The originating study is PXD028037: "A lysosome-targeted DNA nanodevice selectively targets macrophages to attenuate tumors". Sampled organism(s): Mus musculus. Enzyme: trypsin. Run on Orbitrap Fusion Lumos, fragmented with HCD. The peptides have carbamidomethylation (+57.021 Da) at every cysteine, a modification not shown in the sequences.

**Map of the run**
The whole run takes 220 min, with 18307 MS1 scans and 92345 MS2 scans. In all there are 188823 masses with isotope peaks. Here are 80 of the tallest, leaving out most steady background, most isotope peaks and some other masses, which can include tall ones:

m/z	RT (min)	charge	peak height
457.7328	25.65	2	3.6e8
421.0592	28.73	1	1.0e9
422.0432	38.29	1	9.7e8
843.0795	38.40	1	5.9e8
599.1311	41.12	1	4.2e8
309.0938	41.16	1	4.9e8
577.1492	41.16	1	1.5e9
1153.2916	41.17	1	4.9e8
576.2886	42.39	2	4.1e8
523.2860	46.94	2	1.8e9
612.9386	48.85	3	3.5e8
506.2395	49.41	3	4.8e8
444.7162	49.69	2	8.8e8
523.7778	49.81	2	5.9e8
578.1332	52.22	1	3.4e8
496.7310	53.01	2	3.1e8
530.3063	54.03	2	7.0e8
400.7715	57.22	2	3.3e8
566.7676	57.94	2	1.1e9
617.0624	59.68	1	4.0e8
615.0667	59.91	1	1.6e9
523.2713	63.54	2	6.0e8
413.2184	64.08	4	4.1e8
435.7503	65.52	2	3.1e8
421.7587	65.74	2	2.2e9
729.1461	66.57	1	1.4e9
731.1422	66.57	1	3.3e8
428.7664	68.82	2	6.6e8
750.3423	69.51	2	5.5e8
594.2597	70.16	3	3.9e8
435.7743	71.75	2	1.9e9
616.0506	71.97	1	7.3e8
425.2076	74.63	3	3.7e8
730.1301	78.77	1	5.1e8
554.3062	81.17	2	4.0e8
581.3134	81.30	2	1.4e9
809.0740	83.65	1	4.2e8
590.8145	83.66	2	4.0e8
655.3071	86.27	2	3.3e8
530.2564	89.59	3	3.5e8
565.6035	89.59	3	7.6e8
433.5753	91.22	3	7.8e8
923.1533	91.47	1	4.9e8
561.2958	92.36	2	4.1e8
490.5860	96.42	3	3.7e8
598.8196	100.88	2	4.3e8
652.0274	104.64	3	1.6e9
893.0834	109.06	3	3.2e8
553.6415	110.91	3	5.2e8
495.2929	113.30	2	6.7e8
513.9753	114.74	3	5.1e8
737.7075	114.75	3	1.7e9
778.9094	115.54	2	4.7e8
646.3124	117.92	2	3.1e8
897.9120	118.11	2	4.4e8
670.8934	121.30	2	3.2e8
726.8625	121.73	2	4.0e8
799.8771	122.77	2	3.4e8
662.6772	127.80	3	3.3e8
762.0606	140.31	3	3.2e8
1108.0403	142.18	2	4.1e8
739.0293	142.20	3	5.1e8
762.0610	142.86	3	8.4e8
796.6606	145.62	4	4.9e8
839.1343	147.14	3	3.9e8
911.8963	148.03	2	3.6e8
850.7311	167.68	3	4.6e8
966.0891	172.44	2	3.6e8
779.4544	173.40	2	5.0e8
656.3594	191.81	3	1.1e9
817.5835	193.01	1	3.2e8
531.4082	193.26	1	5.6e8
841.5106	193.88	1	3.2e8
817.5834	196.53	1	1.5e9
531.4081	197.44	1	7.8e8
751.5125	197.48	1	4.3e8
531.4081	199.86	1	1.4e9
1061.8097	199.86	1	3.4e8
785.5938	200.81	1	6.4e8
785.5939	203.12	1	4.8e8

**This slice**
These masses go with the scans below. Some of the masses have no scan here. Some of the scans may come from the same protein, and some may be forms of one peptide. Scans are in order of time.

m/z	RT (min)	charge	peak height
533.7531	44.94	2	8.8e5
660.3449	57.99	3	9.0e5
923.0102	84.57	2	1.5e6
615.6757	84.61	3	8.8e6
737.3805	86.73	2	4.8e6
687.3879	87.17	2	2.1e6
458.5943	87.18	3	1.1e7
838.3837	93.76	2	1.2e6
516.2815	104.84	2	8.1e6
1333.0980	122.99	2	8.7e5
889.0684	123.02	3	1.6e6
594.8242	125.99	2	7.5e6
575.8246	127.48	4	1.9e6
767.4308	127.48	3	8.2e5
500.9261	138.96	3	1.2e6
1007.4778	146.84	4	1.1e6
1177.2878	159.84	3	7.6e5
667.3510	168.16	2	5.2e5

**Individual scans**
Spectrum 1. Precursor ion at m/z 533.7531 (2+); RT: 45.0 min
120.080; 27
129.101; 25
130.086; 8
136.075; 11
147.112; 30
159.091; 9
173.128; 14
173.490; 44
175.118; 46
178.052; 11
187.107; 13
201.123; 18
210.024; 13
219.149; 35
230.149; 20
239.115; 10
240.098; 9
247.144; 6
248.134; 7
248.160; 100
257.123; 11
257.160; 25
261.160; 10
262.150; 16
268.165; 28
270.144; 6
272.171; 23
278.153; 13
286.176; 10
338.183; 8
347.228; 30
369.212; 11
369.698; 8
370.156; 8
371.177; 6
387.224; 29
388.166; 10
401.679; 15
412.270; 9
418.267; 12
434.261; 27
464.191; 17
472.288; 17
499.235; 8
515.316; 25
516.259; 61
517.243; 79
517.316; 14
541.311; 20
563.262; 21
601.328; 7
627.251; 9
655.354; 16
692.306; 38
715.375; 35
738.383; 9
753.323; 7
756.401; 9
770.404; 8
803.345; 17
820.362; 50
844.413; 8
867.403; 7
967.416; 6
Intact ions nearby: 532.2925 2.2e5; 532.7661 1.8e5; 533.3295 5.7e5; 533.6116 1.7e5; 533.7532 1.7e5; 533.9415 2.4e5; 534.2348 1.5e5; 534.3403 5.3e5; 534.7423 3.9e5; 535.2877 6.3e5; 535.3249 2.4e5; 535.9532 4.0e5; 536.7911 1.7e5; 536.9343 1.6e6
Best hit: VFQEVCER
Confidence: confident, 99%
Peak assignments: 175.12 [y1]; 464.19 [y3]; 563.26 [y4]; 692.31 [y5]; 820.36 [y6]; 967.42 [y7]; 247.14 [b2]; 803.35 [y6-NH3]; 401.68 [y6-H2O 2+]; 219.15 [a2]; 120.08 [imm(F)]

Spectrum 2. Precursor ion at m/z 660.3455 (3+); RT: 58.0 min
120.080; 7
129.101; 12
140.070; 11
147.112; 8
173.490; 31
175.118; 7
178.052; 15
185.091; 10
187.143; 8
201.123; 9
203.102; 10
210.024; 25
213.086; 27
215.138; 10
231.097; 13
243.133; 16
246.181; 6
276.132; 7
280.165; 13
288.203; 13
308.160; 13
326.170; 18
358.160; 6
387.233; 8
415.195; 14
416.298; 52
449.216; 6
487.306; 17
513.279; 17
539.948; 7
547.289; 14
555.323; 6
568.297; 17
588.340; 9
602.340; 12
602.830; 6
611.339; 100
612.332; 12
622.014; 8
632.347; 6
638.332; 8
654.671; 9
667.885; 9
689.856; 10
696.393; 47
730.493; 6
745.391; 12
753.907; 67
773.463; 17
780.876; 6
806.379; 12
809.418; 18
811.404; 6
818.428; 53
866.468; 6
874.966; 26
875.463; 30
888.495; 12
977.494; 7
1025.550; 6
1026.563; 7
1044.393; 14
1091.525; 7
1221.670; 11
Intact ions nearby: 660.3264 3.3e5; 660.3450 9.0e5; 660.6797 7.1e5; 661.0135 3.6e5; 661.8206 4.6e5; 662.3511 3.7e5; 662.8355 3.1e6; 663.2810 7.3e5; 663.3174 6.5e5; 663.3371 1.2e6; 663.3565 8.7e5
Best hit: ETLEDGLPVHDGKGDIRK
Confidence: confident, 99%
Peak assignments: 147.11 [y1]; 416.30 [y3]; 588.34 [y5]; 773.46 [y7]; 387.23 [y7 2+]; 888.50 [y8]; 1025.55 [y9]; 513.28 [y9 2+]; 1221.67 [y11]; 611.34 [y11 2+]; 667.89 [y12 2+]; 696.39 [y13 2+]; 753.91 [y14 2+]; 818.43 [y15 2+]; 874.97 [y16 2+]; 231.10 [b2]; 1091.53 [b10]; 129.10 [y1-H2O]; 602.34 [y11-H2O 2+]; 602.83 [y11-NH3 2+]; 745.39 [y14-NH3 2+]; 809.42 [y15-H2O 2+]; 866.47 [y16-NH3 2+]; 213.09 [b2-H2O]; 326.17 [b3-H2O]; 203.10 [a2]; 654.67 [prec-NH3 3+]; 187.14 [internal TL-CO]; 215.14 [internal TL]; 243.13 [internal LE]; 358.16 [internal LED]; 449.22 [internal PVHD]; 875.46 [y16 2+ M+1]

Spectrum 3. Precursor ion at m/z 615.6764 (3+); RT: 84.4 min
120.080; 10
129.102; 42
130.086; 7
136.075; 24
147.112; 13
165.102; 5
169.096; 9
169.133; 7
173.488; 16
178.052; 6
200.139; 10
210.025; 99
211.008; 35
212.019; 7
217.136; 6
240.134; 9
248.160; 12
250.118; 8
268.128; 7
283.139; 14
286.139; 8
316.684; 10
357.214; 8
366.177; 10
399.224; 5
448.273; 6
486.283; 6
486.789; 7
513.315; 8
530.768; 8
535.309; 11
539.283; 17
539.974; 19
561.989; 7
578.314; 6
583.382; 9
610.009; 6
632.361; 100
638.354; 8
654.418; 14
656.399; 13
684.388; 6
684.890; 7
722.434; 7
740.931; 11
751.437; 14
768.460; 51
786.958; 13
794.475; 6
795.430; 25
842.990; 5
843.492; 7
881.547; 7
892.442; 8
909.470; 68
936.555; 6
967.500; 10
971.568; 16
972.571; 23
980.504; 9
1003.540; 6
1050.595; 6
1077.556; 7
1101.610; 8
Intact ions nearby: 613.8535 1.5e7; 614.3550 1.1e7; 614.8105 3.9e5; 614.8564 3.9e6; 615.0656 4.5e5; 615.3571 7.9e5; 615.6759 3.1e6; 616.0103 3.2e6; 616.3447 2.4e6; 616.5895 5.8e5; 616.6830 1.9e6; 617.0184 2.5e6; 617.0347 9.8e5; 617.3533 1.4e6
Best hit: VKELLANPANYPSTVTK
Confidence: confident, 99%
Peak assignments: 147.11 [y1]; 248.16 [y2]; 448.27 [y4]; 535.31 [y5]; 632.36 [y6]; 316.68 [y6 2+]; 795.43 [y7]; 909.47 [y8]; 980.50 [y9]; 1077.56 [y10]; 539.28 [y10 2+]; 357.21 [b3]; 583.38 [b5]; 654.42 [b6]; 768.46 [b7]; 936.56 [b9]; 1050.60 [b10]; 129.10 [y1-H2O]; 130.09 [y1-NH3]; 892.44 [y8-NH3]; 530.77 [y10-NH3 2+]; 751.44 [b7-NH3]; 169.10 [internal PA]; 268.13 [internal PST-H2O]; 283.14 [internal ANP]; 286.14 [internal PST]; 136.08 [imm(Y)]

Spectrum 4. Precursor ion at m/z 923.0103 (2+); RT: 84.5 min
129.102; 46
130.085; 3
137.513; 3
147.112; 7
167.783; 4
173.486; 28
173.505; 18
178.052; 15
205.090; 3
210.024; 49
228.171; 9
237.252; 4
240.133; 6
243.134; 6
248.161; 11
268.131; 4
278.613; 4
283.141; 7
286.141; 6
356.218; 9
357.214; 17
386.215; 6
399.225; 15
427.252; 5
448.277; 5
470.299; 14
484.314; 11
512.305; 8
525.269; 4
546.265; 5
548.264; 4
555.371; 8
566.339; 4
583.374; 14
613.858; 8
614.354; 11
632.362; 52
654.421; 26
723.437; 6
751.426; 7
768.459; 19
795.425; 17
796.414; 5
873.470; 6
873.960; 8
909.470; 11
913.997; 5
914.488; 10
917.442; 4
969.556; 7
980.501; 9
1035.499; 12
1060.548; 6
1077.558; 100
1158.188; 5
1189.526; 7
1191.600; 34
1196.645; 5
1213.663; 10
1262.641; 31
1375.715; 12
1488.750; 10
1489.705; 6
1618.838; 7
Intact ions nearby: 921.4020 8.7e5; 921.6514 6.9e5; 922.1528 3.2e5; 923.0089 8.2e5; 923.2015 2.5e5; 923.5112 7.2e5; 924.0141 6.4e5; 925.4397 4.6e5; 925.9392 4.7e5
The same neutral mass as scan 3, in a different charge state and at about the same time. Shared peaks include scan 3's y1, y2, y4, y6, y7, y8, y9 and y10.
Best hit: VKELLANPANYPSTVTK
Confidence: confident, 99%
Peak assignments: 147.11 [y1]; 248.16 [y2]; 448.28 [y4]; 632.36 [y6]; 795.43 [y7]; 909.47 [y8]; 980.50 [y9]; 1077.56 [y10]; 1191.60 [y11]; 1262.64 [y12]; 1375.72 [y13]; 873.47 [y16 2+]; 228.17 [b2]; 357.21 [b3]; 470.30 [b4]; 583.37 [b5]; 654.42 [b6]; 768.46 [b7]; 1213.66 [b11]; 129.10 [y1-H2O]; 130.09 [y1-NH3]; 614.35 [y6-H2O]; 751.43 [b7-NH3]; 1196.65 [b11-NH3]; 914.00 [prec-H2O 2+]; 914.49 [prec-NH3 2+]; 243.13 [internal EL]; 268.13 [internal PST-H2O]; 283.14 [internal ANP]; 286.14 [internal PST]; 356.22 [internal ELL]; 427.25 [internal ELLA]; 484.31 [internal KELL]

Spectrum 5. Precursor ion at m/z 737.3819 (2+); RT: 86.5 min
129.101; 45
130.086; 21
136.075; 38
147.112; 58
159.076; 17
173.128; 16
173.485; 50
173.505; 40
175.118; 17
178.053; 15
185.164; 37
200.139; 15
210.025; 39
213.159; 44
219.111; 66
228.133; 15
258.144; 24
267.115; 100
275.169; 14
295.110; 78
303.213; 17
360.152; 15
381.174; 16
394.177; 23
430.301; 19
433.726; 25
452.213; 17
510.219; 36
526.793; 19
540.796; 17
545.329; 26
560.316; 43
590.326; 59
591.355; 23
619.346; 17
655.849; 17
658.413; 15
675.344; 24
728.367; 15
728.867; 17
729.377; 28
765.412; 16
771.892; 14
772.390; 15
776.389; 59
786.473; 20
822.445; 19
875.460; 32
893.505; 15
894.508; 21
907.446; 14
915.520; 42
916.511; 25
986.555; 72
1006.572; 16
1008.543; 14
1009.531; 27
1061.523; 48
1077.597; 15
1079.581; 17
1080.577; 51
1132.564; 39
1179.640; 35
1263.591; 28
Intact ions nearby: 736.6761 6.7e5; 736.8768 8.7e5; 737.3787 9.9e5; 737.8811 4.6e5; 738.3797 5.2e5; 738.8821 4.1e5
Best hit: ASSGGQAEQLDALVK
Confidence: confident, 99%
Peak assignments: 147.11 [y1]; 430.30 [y4]; 545.33 [y5]; 658.41 [y6]; 786.47 [y7]; 915.52 [y8]; 986.56 [y9]; 159.08 [b2]; 360.15 [b5]; 129.10 [y1-H2O]; 130.09 [y1-NH3]; 728.37 [prec-H2O 2+]; 728.87 [prec-NH3 2+]

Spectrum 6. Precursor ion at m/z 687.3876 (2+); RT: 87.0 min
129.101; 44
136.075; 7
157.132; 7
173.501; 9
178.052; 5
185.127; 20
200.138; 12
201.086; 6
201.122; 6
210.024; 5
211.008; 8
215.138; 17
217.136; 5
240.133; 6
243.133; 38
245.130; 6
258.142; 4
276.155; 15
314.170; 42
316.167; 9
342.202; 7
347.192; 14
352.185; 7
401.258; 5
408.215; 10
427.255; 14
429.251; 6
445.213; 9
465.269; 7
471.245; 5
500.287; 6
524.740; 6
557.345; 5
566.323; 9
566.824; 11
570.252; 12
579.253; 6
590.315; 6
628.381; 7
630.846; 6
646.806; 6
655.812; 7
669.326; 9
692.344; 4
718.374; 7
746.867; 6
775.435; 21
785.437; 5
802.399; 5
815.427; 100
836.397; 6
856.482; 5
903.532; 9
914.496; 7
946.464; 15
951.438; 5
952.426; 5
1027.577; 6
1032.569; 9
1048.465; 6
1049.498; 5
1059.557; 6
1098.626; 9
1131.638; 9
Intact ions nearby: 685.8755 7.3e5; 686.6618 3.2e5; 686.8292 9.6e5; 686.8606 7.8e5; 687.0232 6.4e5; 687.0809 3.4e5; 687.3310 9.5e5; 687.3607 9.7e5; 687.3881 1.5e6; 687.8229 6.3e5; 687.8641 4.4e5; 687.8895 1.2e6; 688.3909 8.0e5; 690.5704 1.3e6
Best hit: IEVEKPFAIAKE
Confidence: confident, 99%
Peak assignments: 276.16 [y2]; 347.19 [y3]; 775.44 [y7]; 903.53 [y8]; 1032.57 [y9]; 1131.64 [y10]; 566.32 [y10 2+]; 630.85 [y11 2+]; 243.13 [b2]; 342.20 [b3]; 471.25 [b4]; 914.50 [b8]; 1027.58 [b9]; 1098.63 [b10]; 258.14 [y2-H2O]; 215.14 [a2]; 316.17 [internal PFA]; 429.25 [internal PFAI]; 500.29 [internal PFAIA]; 628.38 [internal PFAIAK]; 566.82 [y10 2+ M+1]
Probable co-eluting peptide: IAELMPGASGAEVK (2+), giving 185.13 [b2]; 314.17 [b3]; 427.26 [b4]; 590.32 [y6]; 718.37 [y8]; 815.43 [y9]; 946.46 [y10]

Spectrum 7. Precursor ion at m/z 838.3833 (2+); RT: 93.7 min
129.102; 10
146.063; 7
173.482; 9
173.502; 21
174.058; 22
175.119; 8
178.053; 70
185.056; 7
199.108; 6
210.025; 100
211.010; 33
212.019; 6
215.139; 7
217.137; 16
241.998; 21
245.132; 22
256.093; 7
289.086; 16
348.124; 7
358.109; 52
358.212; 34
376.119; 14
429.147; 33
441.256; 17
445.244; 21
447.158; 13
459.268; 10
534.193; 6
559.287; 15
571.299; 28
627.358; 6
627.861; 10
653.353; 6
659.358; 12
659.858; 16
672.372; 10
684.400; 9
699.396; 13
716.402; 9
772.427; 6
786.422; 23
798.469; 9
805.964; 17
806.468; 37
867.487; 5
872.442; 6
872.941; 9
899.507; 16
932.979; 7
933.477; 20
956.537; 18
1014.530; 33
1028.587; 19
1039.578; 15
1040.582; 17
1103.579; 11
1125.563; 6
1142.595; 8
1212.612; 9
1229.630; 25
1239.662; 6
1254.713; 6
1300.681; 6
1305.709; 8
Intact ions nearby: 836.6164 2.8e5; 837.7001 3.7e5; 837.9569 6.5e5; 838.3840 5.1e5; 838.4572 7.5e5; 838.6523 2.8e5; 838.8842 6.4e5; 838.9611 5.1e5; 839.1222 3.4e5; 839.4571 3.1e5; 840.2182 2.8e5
Best hit: [Acetyl]-MDSASQDINLNSPNK
Confidence: confident, 99%
Peak assignments: 358.21 [y3]; 445.24 [y4]; 559.29 [y5]; 672.37 [y6]; 786.42 [y7]; 899.51 [y8]; 1014.53 [y9]; 1142.60 [y10]; 1229.63 [y11]; 1300.68 [y12]; 174.06 [b1]; 289.09 [b2]; 376.12 [b3]; 447.16 [b4]; 534.19 [b5]; 129.10 [y1-H2O]; 441.26 [y8-H2O 2+]; 1125.56 [y10-NH3]; 1212.61 [y11-NH3]; 358.11 [b3-H2O]; 429.15 [b4-H2O]; 146.06 [a1]; 348.12 [a3]
Probable co-eluting peptide: MLITIM[Oxidation]GTVKPNANR (2+), giving 175.12 [y1]; 245.13 [b2]; 459.27 [b4]; 571.30 [y5]; 699.40 [y6]; 798.47 [y7]; 956.54 [y9]

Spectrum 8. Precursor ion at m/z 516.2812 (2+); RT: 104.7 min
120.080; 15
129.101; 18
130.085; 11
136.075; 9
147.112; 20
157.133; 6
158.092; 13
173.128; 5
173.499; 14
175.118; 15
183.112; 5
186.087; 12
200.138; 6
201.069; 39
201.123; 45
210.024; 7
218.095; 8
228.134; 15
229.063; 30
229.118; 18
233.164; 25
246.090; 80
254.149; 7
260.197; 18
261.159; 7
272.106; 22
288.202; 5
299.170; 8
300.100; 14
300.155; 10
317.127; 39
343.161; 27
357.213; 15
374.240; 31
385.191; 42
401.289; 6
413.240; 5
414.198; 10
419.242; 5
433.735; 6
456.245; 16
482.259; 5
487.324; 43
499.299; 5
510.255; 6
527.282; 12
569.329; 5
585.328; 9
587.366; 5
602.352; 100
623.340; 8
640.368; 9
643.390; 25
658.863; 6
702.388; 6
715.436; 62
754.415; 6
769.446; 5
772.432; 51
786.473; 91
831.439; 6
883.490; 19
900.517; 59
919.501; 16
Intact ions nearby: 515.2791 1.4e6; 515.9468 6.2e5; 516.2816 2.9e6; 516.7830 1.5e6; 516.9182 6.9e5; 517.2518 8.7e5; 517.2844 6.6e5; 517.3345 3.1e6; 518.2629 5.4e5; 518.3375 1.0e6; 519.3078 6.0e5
Best hit: MNALDLNLK
Confidence: confident, 99%
Peak assignments: 147.11 [y1]; 260.20 [y2]; 374.24 [y3]; 487.32 [y4]; 602.35 [y5]; 715.44 [y6]; 786.47 [y7]; 900.52 [y8]; 246.09 [b2]; 317.13 [b3]; 129.10 [y1-H2O]; 130.09 [y1-NH3]; 357.21 [y3-NH3]; 585.33 [y5-NH3]; 769.45 [y7-NH3]; 883.49 [y8-NH3]; 229.06 [b2-NH3]; 300.10 [b3-NH3]; 218.10 [a2]; 158.09 [internal NA-CO]; 186.09 [internal NA]; 200.14 [internal LN-CO]; 201.12 [internal LD-CO]; 228.13 [internal LN]; 229.12 [internal LD]; 299.17 [internal NAL]; 300.16 [internal ALD]; 343.16 [internal DLN]; 413.24 [internal ALDL]; 414.20 [internal NALD]; 456.25 [internal LDLN]

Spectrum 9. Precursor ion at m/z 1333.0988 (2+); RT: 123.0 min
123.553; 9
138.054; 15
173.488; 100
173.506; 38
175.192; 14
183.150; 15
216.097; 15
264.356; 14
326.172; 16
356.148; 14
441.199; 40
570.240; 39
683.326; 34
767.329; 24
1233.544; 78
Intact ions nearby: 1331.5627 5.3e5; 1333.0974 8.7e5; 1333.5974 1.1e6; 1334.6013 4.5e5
Best hit: SQPIDDEIYEELPEEEEDTASVK
Confidence: possible, 60%
Peak assignments: 1233.54 [y11]; 216.10 [b2]; 767.33 [b7-H2O]; 326.17 [internal PID]; 356.15 [internal PEE]; 441.20 [internal PIDD]; 570.24 [internal PIDDE]; 683.33 [internal PIDDEI]

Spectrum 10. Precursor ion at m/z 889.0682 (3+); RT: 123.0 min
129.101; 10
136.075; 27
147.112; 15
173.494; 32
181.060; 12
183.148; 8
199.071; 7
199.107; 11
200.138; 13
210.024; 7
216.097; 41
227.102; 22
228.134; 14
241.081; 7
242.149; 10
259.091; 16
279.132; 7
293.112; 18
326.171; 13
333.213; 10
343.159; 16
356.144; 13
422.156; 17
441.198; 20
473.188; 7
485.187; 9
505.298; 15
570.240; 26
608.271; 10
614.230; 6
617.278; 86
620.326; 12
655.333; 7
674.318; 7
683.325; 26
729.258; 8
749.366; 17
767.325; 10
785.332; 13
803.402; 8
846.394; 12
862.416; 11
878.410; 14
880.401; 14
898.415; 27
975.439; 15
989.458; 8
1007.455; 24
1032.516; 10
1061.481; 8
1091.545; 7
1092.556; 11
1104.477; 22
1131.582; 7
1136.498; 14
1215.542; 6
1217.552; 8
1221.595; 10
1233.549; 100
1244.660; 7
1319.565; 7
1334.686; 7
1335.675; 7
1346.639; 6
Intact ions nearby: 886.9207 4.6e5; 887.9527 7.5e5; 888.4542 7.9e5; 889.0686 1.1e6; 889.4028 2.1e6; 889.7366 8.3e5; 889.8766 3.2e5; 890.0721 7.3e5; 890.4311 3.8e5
Best hit: SQPIDDEIYEELPEEEEDTASVK
Confidence: confident, 99%
Peak assignments: 147.11 [y1]; 333.21 [y3]; 505.30 [y5]; 620.33 [y6]; 749.37 [y7]; 878.41 [y8]; 1007.46 [y9]; 1136.50 [y10]; 1233.55 [y11]; 617.28 [y11 2+]; 1346.64 [y12]; 216.10 [b2]; 785.33 [b7]; 898.42 [b8]; 1061.48 [b9]; 1319.57 [b11]; 129.10 [y1-H2O]; 1215.54 [y11-H2O]; 608.27 [y11-H2O 2+]; 199.07 [b2-NH3]; 767.33 [b7-H2O]; 880.40 [b8-H2O]; 199.11 [internal PE-CO]; 227.10 [internal PE]; 241.08 [internal EE-H2O]; 259.09 [internal EE]; 293.11 [internal YE]; 326.17 [internal PID]; 356.14 [internal PEE]; 422.16 [internal YEE]; 441.20 [internal PIDD]; 473.19 [internal IDDE]; 485.19 [internal PEEE]; 570.24 [internal PIDDE]; 614.23 [internal PEEEE]; 683.33 [internal PIDDEI]; 729.26 [internal PEEEED]; 136.08 [imm(Y)]

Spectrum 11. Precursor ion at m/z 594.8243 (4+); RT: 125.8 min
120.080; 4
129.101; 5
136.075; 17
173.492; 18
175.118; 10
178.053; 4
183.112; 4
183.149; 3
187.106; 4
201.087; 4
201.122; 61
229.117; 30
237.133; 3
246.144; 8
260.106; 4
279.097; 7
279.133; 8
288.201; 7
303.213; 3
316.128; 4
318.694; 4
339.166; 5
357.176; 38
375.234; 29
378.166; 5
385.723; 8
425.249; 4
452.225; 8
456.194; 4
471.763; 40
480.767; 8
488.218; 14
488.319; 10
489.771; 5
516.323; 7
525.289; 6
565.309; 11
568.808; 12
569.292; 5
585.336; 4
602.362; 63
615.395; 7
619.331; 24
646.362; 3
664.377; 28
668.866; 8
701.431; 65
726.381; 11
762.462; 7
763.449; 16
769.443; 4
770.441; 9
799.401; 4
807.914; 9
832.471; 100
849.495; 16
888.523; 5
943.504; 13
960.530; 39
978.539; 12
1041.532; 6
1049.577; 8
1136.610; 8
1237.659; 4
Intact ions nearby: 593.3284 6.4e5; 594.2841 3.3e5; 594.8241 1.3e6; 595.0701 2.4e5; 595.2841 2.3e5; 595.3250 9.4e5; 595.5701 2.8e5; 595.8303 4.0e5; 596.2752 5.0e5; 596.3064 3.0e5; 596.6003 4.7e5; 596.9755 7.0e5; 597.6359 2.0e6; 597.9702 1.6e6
Best hit: no reliable match

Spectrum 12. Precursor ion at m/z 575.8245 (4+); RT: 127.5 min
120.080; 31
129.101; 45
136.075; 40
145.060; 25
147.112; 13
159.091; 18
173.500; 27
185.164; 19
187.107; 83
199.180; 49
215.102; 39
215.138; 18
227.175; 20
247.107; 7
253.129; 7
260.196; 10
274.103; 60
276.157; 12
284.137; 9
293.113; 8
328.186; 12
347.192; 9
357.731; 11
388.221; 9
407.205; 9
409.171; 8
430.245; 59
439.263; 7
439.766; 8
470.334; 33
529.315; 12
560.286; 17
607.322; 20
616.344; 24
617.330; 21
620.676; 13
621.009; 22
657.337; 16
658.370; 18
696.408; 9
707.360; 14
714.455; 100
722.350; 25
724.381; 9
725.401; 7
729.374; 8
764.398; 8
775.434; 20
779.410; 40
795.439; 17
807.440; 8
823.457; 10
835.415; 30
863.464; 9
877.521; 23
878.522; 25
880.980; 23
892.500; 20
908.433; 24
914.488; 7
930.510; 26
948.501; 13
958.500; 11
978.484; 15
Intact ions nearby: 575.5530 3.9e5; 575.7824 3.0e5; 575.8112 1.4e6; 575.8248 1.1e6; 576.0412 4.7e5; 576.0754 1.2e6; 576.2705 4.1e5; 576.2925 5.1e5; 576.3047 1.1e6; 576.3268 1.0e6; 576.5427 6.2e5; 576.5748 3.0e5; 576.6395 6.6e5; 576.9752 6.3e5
Against scan 6, the neutral mass is about 926.51 Da heavier. Shared peaks include scan 6's y2, y3 and y7.
Best hit: DVIIVDSGKIEVEKPFAIAKE
Confidence: probable, 90%
Peak assignments: 276.16 [y2]; 347.19 [y3]; 775.43 [y7]; 388.22 [y7 2+]; 823.46 [y15 2+]; 880.98 [y16 2+]; 930.51 [y17 2+]; 620.68 [y17 3+]; 658.37 [y18 3+]; 215.10 [b2]; 328.19 [b3]; 724.38 [b7-H2O]; 187.11 [a2]; 120.08 [imm(F)]; 621.01 [y17 3+ M+1]
Probable co-eluting peptide: SGEYPFPLIK (2+), giving 145.06 [b2]; 147.11 [y1]; 260.20 [y2]; 274.10 [b3]; 470.33 [y4]; 714.46 [y6]; 877.52 [y7]

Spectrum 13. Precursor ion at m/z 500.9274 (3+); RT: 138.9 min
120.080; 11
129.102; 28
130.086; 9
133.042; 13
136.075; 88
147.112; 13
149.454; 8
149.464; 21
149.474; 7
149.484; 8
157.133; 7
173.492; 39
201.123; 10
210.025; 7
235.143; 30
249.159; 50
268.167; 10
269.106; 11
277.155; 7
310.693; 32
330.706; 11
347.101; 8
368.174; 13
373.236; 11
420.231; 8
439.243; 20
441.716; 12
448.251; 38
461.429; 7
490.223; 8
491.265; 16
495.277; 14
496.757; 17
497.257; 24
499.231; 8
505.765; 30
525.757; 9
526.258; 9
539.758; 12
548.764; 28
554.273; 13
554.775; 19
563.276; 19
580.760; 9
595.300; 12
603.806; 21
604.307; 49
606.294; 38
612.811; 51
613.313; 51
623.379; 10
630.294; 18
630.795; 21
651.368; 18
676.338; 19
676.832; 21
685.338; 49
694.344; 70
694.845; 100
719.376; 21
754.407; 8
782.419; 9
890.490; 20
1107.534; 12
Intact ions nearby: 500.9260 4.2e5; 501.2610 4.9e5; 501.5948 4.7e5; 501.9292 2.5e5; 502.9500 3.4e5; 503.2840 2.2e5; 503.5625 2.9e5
Best hit: MHVLLGMLDACIK
Confidence: confident, 99%
Peak assignments: 147.11 [y1]; 420.23 [y3]; 491.27 [y4]; 606.29 [y5]; 719.38 [y6]; 269.11 [b2]; 368.17 [b3]; 651.37 [b6]; 782.42 [b7]; 448.25 [b8 2+]; 505.77 [b9 2+]; 129.10 [y1-H2O]; 130.09 [y1-NH3]; 439.24 [b8-H2O 2+]; 496.76 [b9-H2O 2+]; 133.04 [imm(C(cam))]

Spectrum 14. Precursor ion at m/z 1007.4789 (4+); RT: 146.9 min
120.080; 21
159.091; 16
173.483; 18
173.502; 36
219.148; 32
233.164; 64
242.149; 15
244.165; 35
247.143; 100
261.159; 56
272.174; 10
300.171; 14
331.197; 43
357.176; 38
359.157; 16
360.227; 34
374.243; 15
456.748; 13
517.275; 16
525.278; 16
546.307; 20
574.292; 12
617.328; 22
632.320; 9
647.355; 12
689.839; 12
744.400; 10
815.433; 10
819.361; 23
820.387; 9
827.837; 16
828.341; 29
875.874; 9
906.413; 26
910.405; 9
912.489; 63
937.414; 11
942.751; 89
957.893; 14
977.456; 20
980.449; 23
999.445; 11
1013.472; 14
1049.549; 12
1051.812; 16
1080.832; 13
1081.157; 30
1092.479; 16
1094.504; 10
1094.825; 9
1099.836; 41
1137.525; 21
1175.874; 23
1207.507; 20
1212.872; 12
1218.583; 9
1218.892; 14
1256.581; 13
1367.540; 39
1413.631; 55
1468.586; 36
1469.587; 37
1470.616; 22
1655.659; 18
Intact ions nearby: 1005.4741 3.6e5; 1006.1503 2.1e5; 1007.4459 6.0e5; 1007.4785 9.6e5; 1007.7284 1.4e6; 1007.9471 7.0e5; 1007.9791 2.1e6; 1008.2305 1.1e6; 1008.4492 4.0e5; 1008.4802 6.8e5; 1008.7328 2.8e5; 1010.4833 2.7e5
Best hit: FILQDLGSDVIPEDDEERGELYDDVDHPAAVSSPQR
Confidence: confident, 99%
Peak assignments: 574.29 [y5]; 744.40 [y7]; 815.43 [y8]; 912.49 [y9]; 456.75 [y9 2+]; 1049.55 [y10]; 525.28 [y10 2+]; 632.32 [y12 2+]; 689.84 [y13 2+]; 910.41 [y24 3+]; 1413.63 [y25 2+]; 942.75 [y25 3+]; 980.45 [y26 3+]; 1013.47 [y27 3+]; 1051.81 [y28 3+]; 1080.83 [y29 3+]; 1099.84 [y30 3+]; 1137.53 [y31 3+]; 1175.87 [y32 3+]; 261.16 [b2]; 374.24 [b3]; 617.33 [b5]; 233.16 [a2]; 242.15 [internal LQ]; 357.18 [internal LQD]; 359.16 [internal GSDV]; 120.08 [imm(F)]; 1081.16 [y29 3+ M+1]
Probable co-eluting peptide: VFIWTCDDASGNMWSPK (2+), giving 244.17 [y2]; 247.14 [b2]; 331.20 [y3]; 360.23 [b3]; 517.28 [y4]; 546.31 [b4]; 647.36 [b5]; 906.41 [y8]; 977.46 [y9]; 1092.48 [y10]; 1207.51 [y11]; 1367.54 [y12]; 1468.59 [y13]

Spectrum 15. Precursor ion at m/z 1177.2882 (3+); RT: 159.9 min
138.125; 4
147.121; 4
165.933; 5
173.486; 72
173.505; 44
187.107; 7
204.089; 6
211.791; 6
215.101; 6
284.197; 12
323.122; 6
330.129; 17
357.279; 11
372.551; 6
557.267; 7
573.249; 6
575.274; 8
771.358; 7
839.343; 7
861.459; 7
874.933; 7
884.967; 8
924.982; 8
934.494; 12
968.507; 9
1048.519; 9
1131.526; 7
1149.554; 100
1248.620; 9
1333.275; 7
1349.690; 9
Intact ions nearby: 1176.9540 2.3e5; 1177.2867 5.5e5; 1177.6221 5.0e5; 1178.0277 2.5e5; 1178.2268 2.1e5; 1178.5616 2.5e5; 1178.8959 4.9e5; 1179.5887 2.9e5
Best hit: AVLITDGSVLKPDSDQQVSILTVPAEESGSFAVR isolated at M+1
Confidence: possible, 60%
Peak assignments: 1149.55 [y11]; 575.27 [y11 2+]; 1248.62 [y12]; 284.20 [b3]; 924.98 [b18-H2O 2+]; 968.51 [b19-H2O 2+]; 330.13 [internal AEE]

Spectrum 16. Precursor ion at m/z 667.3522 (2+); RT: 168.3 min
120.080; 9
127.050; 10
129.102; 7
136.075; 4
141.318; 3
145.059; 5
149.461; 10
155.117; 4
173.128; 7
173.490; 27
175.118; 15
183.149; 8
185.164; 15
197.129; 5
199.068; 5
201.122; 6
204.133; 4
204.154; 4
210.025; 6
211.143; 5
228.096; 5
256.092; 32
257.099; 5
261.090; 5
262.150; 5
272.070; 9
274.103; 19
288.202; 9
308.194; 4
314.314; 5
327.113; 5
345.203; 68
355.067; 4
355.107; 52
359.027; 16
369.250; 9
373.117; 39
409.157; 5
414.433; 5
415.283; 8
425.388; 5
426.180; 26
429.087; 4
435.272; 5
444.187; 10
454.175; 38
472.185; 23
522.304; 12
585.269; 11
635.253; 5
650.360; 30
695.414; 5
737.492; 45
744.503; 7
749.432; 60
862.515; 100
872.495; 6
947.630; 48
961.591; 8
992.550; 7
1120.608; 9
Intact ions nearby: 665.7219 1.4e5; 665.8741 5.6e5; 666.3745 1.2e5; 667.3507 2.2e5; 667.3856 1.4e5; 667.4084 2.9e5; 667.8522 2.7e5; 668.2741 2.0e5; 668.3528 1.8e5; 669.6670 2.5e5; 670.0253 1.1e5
Best hit: CQ[Ammonia-loss]TVIVQSFLR
Confidence: likely, 75%
Peak assignments: 175.12 [y1]; 288.20 [y2]; 435.27 [y3]; 522.30 [y4]; 650.36 [y5]; 749.43 [y6]; 862.52 [y7]; 961.59 [y8]; 272.07 [b2]; 373.12 [b3]; 472.19 [b4]; 585.27 [b5]; 355.11 [b3-H2O]; 454.18 [b4-H2O]; 173.13 [internal TV-CO]; 201.12 [internal TV]; 120.08 [imm(F)]

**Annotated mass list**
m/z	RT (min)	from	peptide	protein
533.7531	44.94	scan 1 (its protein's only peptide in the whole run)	VFQEVCER	Ripor1 (rests on one peptide)
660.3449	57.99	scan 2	ETLEDGLPVHDGKGDIRK	Hmox2
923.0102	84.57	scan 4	VKELLANPANYPSTVTK	Retnla
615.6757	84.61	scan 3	VKELLANPANYPSTVTK	Retnla
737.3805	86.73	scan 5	ASSGGQAEQLDALVK	Glrx5
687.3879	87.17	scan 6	IEVEKPFAIAKE	Ppib
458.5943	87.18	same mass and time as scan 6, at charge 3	IEVEKPFAIAKE	Ppib
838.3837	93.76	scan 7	[Acetyl]-MDSASQDINLNSPNK	Tpd52l2
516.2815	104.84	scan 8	MNALDLNLK	Hmox2
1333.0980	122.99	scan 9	SQPIDDEIYEELPEEEEDTASVK (uncertain)	Skap2, if the peptide is right
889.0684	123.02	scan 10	SQPIDDEIYEELPEEEEDTASVK	Skap2
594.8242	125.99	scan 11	no label	-
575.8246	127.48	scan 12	DVIIVDSGKIEVEKPFAIAKE	Ppib
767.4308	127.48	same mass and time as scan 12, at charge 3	DVIIVDSGKIEVEKPFAIAKE	Ppib
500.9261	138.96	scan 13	MHVLLGMLDACIK	Baz1b
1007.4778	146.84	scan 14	FILQDLGSDVIPEDDEERGELYDDVDHPAAVSSPQR	Skap2
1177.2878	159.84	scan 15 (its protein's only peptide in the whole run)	AVLITDGSVLKPDSDQQVSILTVPAEESGSFAVR isolated at M+1 (uncertain)	Chm, if the peptide is right (rests on one peptide)
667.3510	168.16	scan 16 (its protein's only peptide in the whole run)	CQ[Ammonia-loss]TVIVQSFLR (uncertain)	Pcid2, if the peptide is right (rests on one peptide)

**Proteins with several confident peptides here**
- Scans 2 and 8: 2 peptides of Heme oxygenase 2 (Hmox2, O70252). These scans cover residues 205-213 and 246-263 of its 315 residues.
- Scans 6 and 12: 2 peptides of Peptidyl-prolyl cis-trans isomerase B (Ppib, P24369). These scans cover residues 196-216 of its 216 residues.
- Scans 10 and 14: 2 peptides of Src kinase-associated phosphoprotein 2 (Skap2, Q3UND0). These scans cover residues 216-274 of its 358 residues. Scan 9 may belong here too.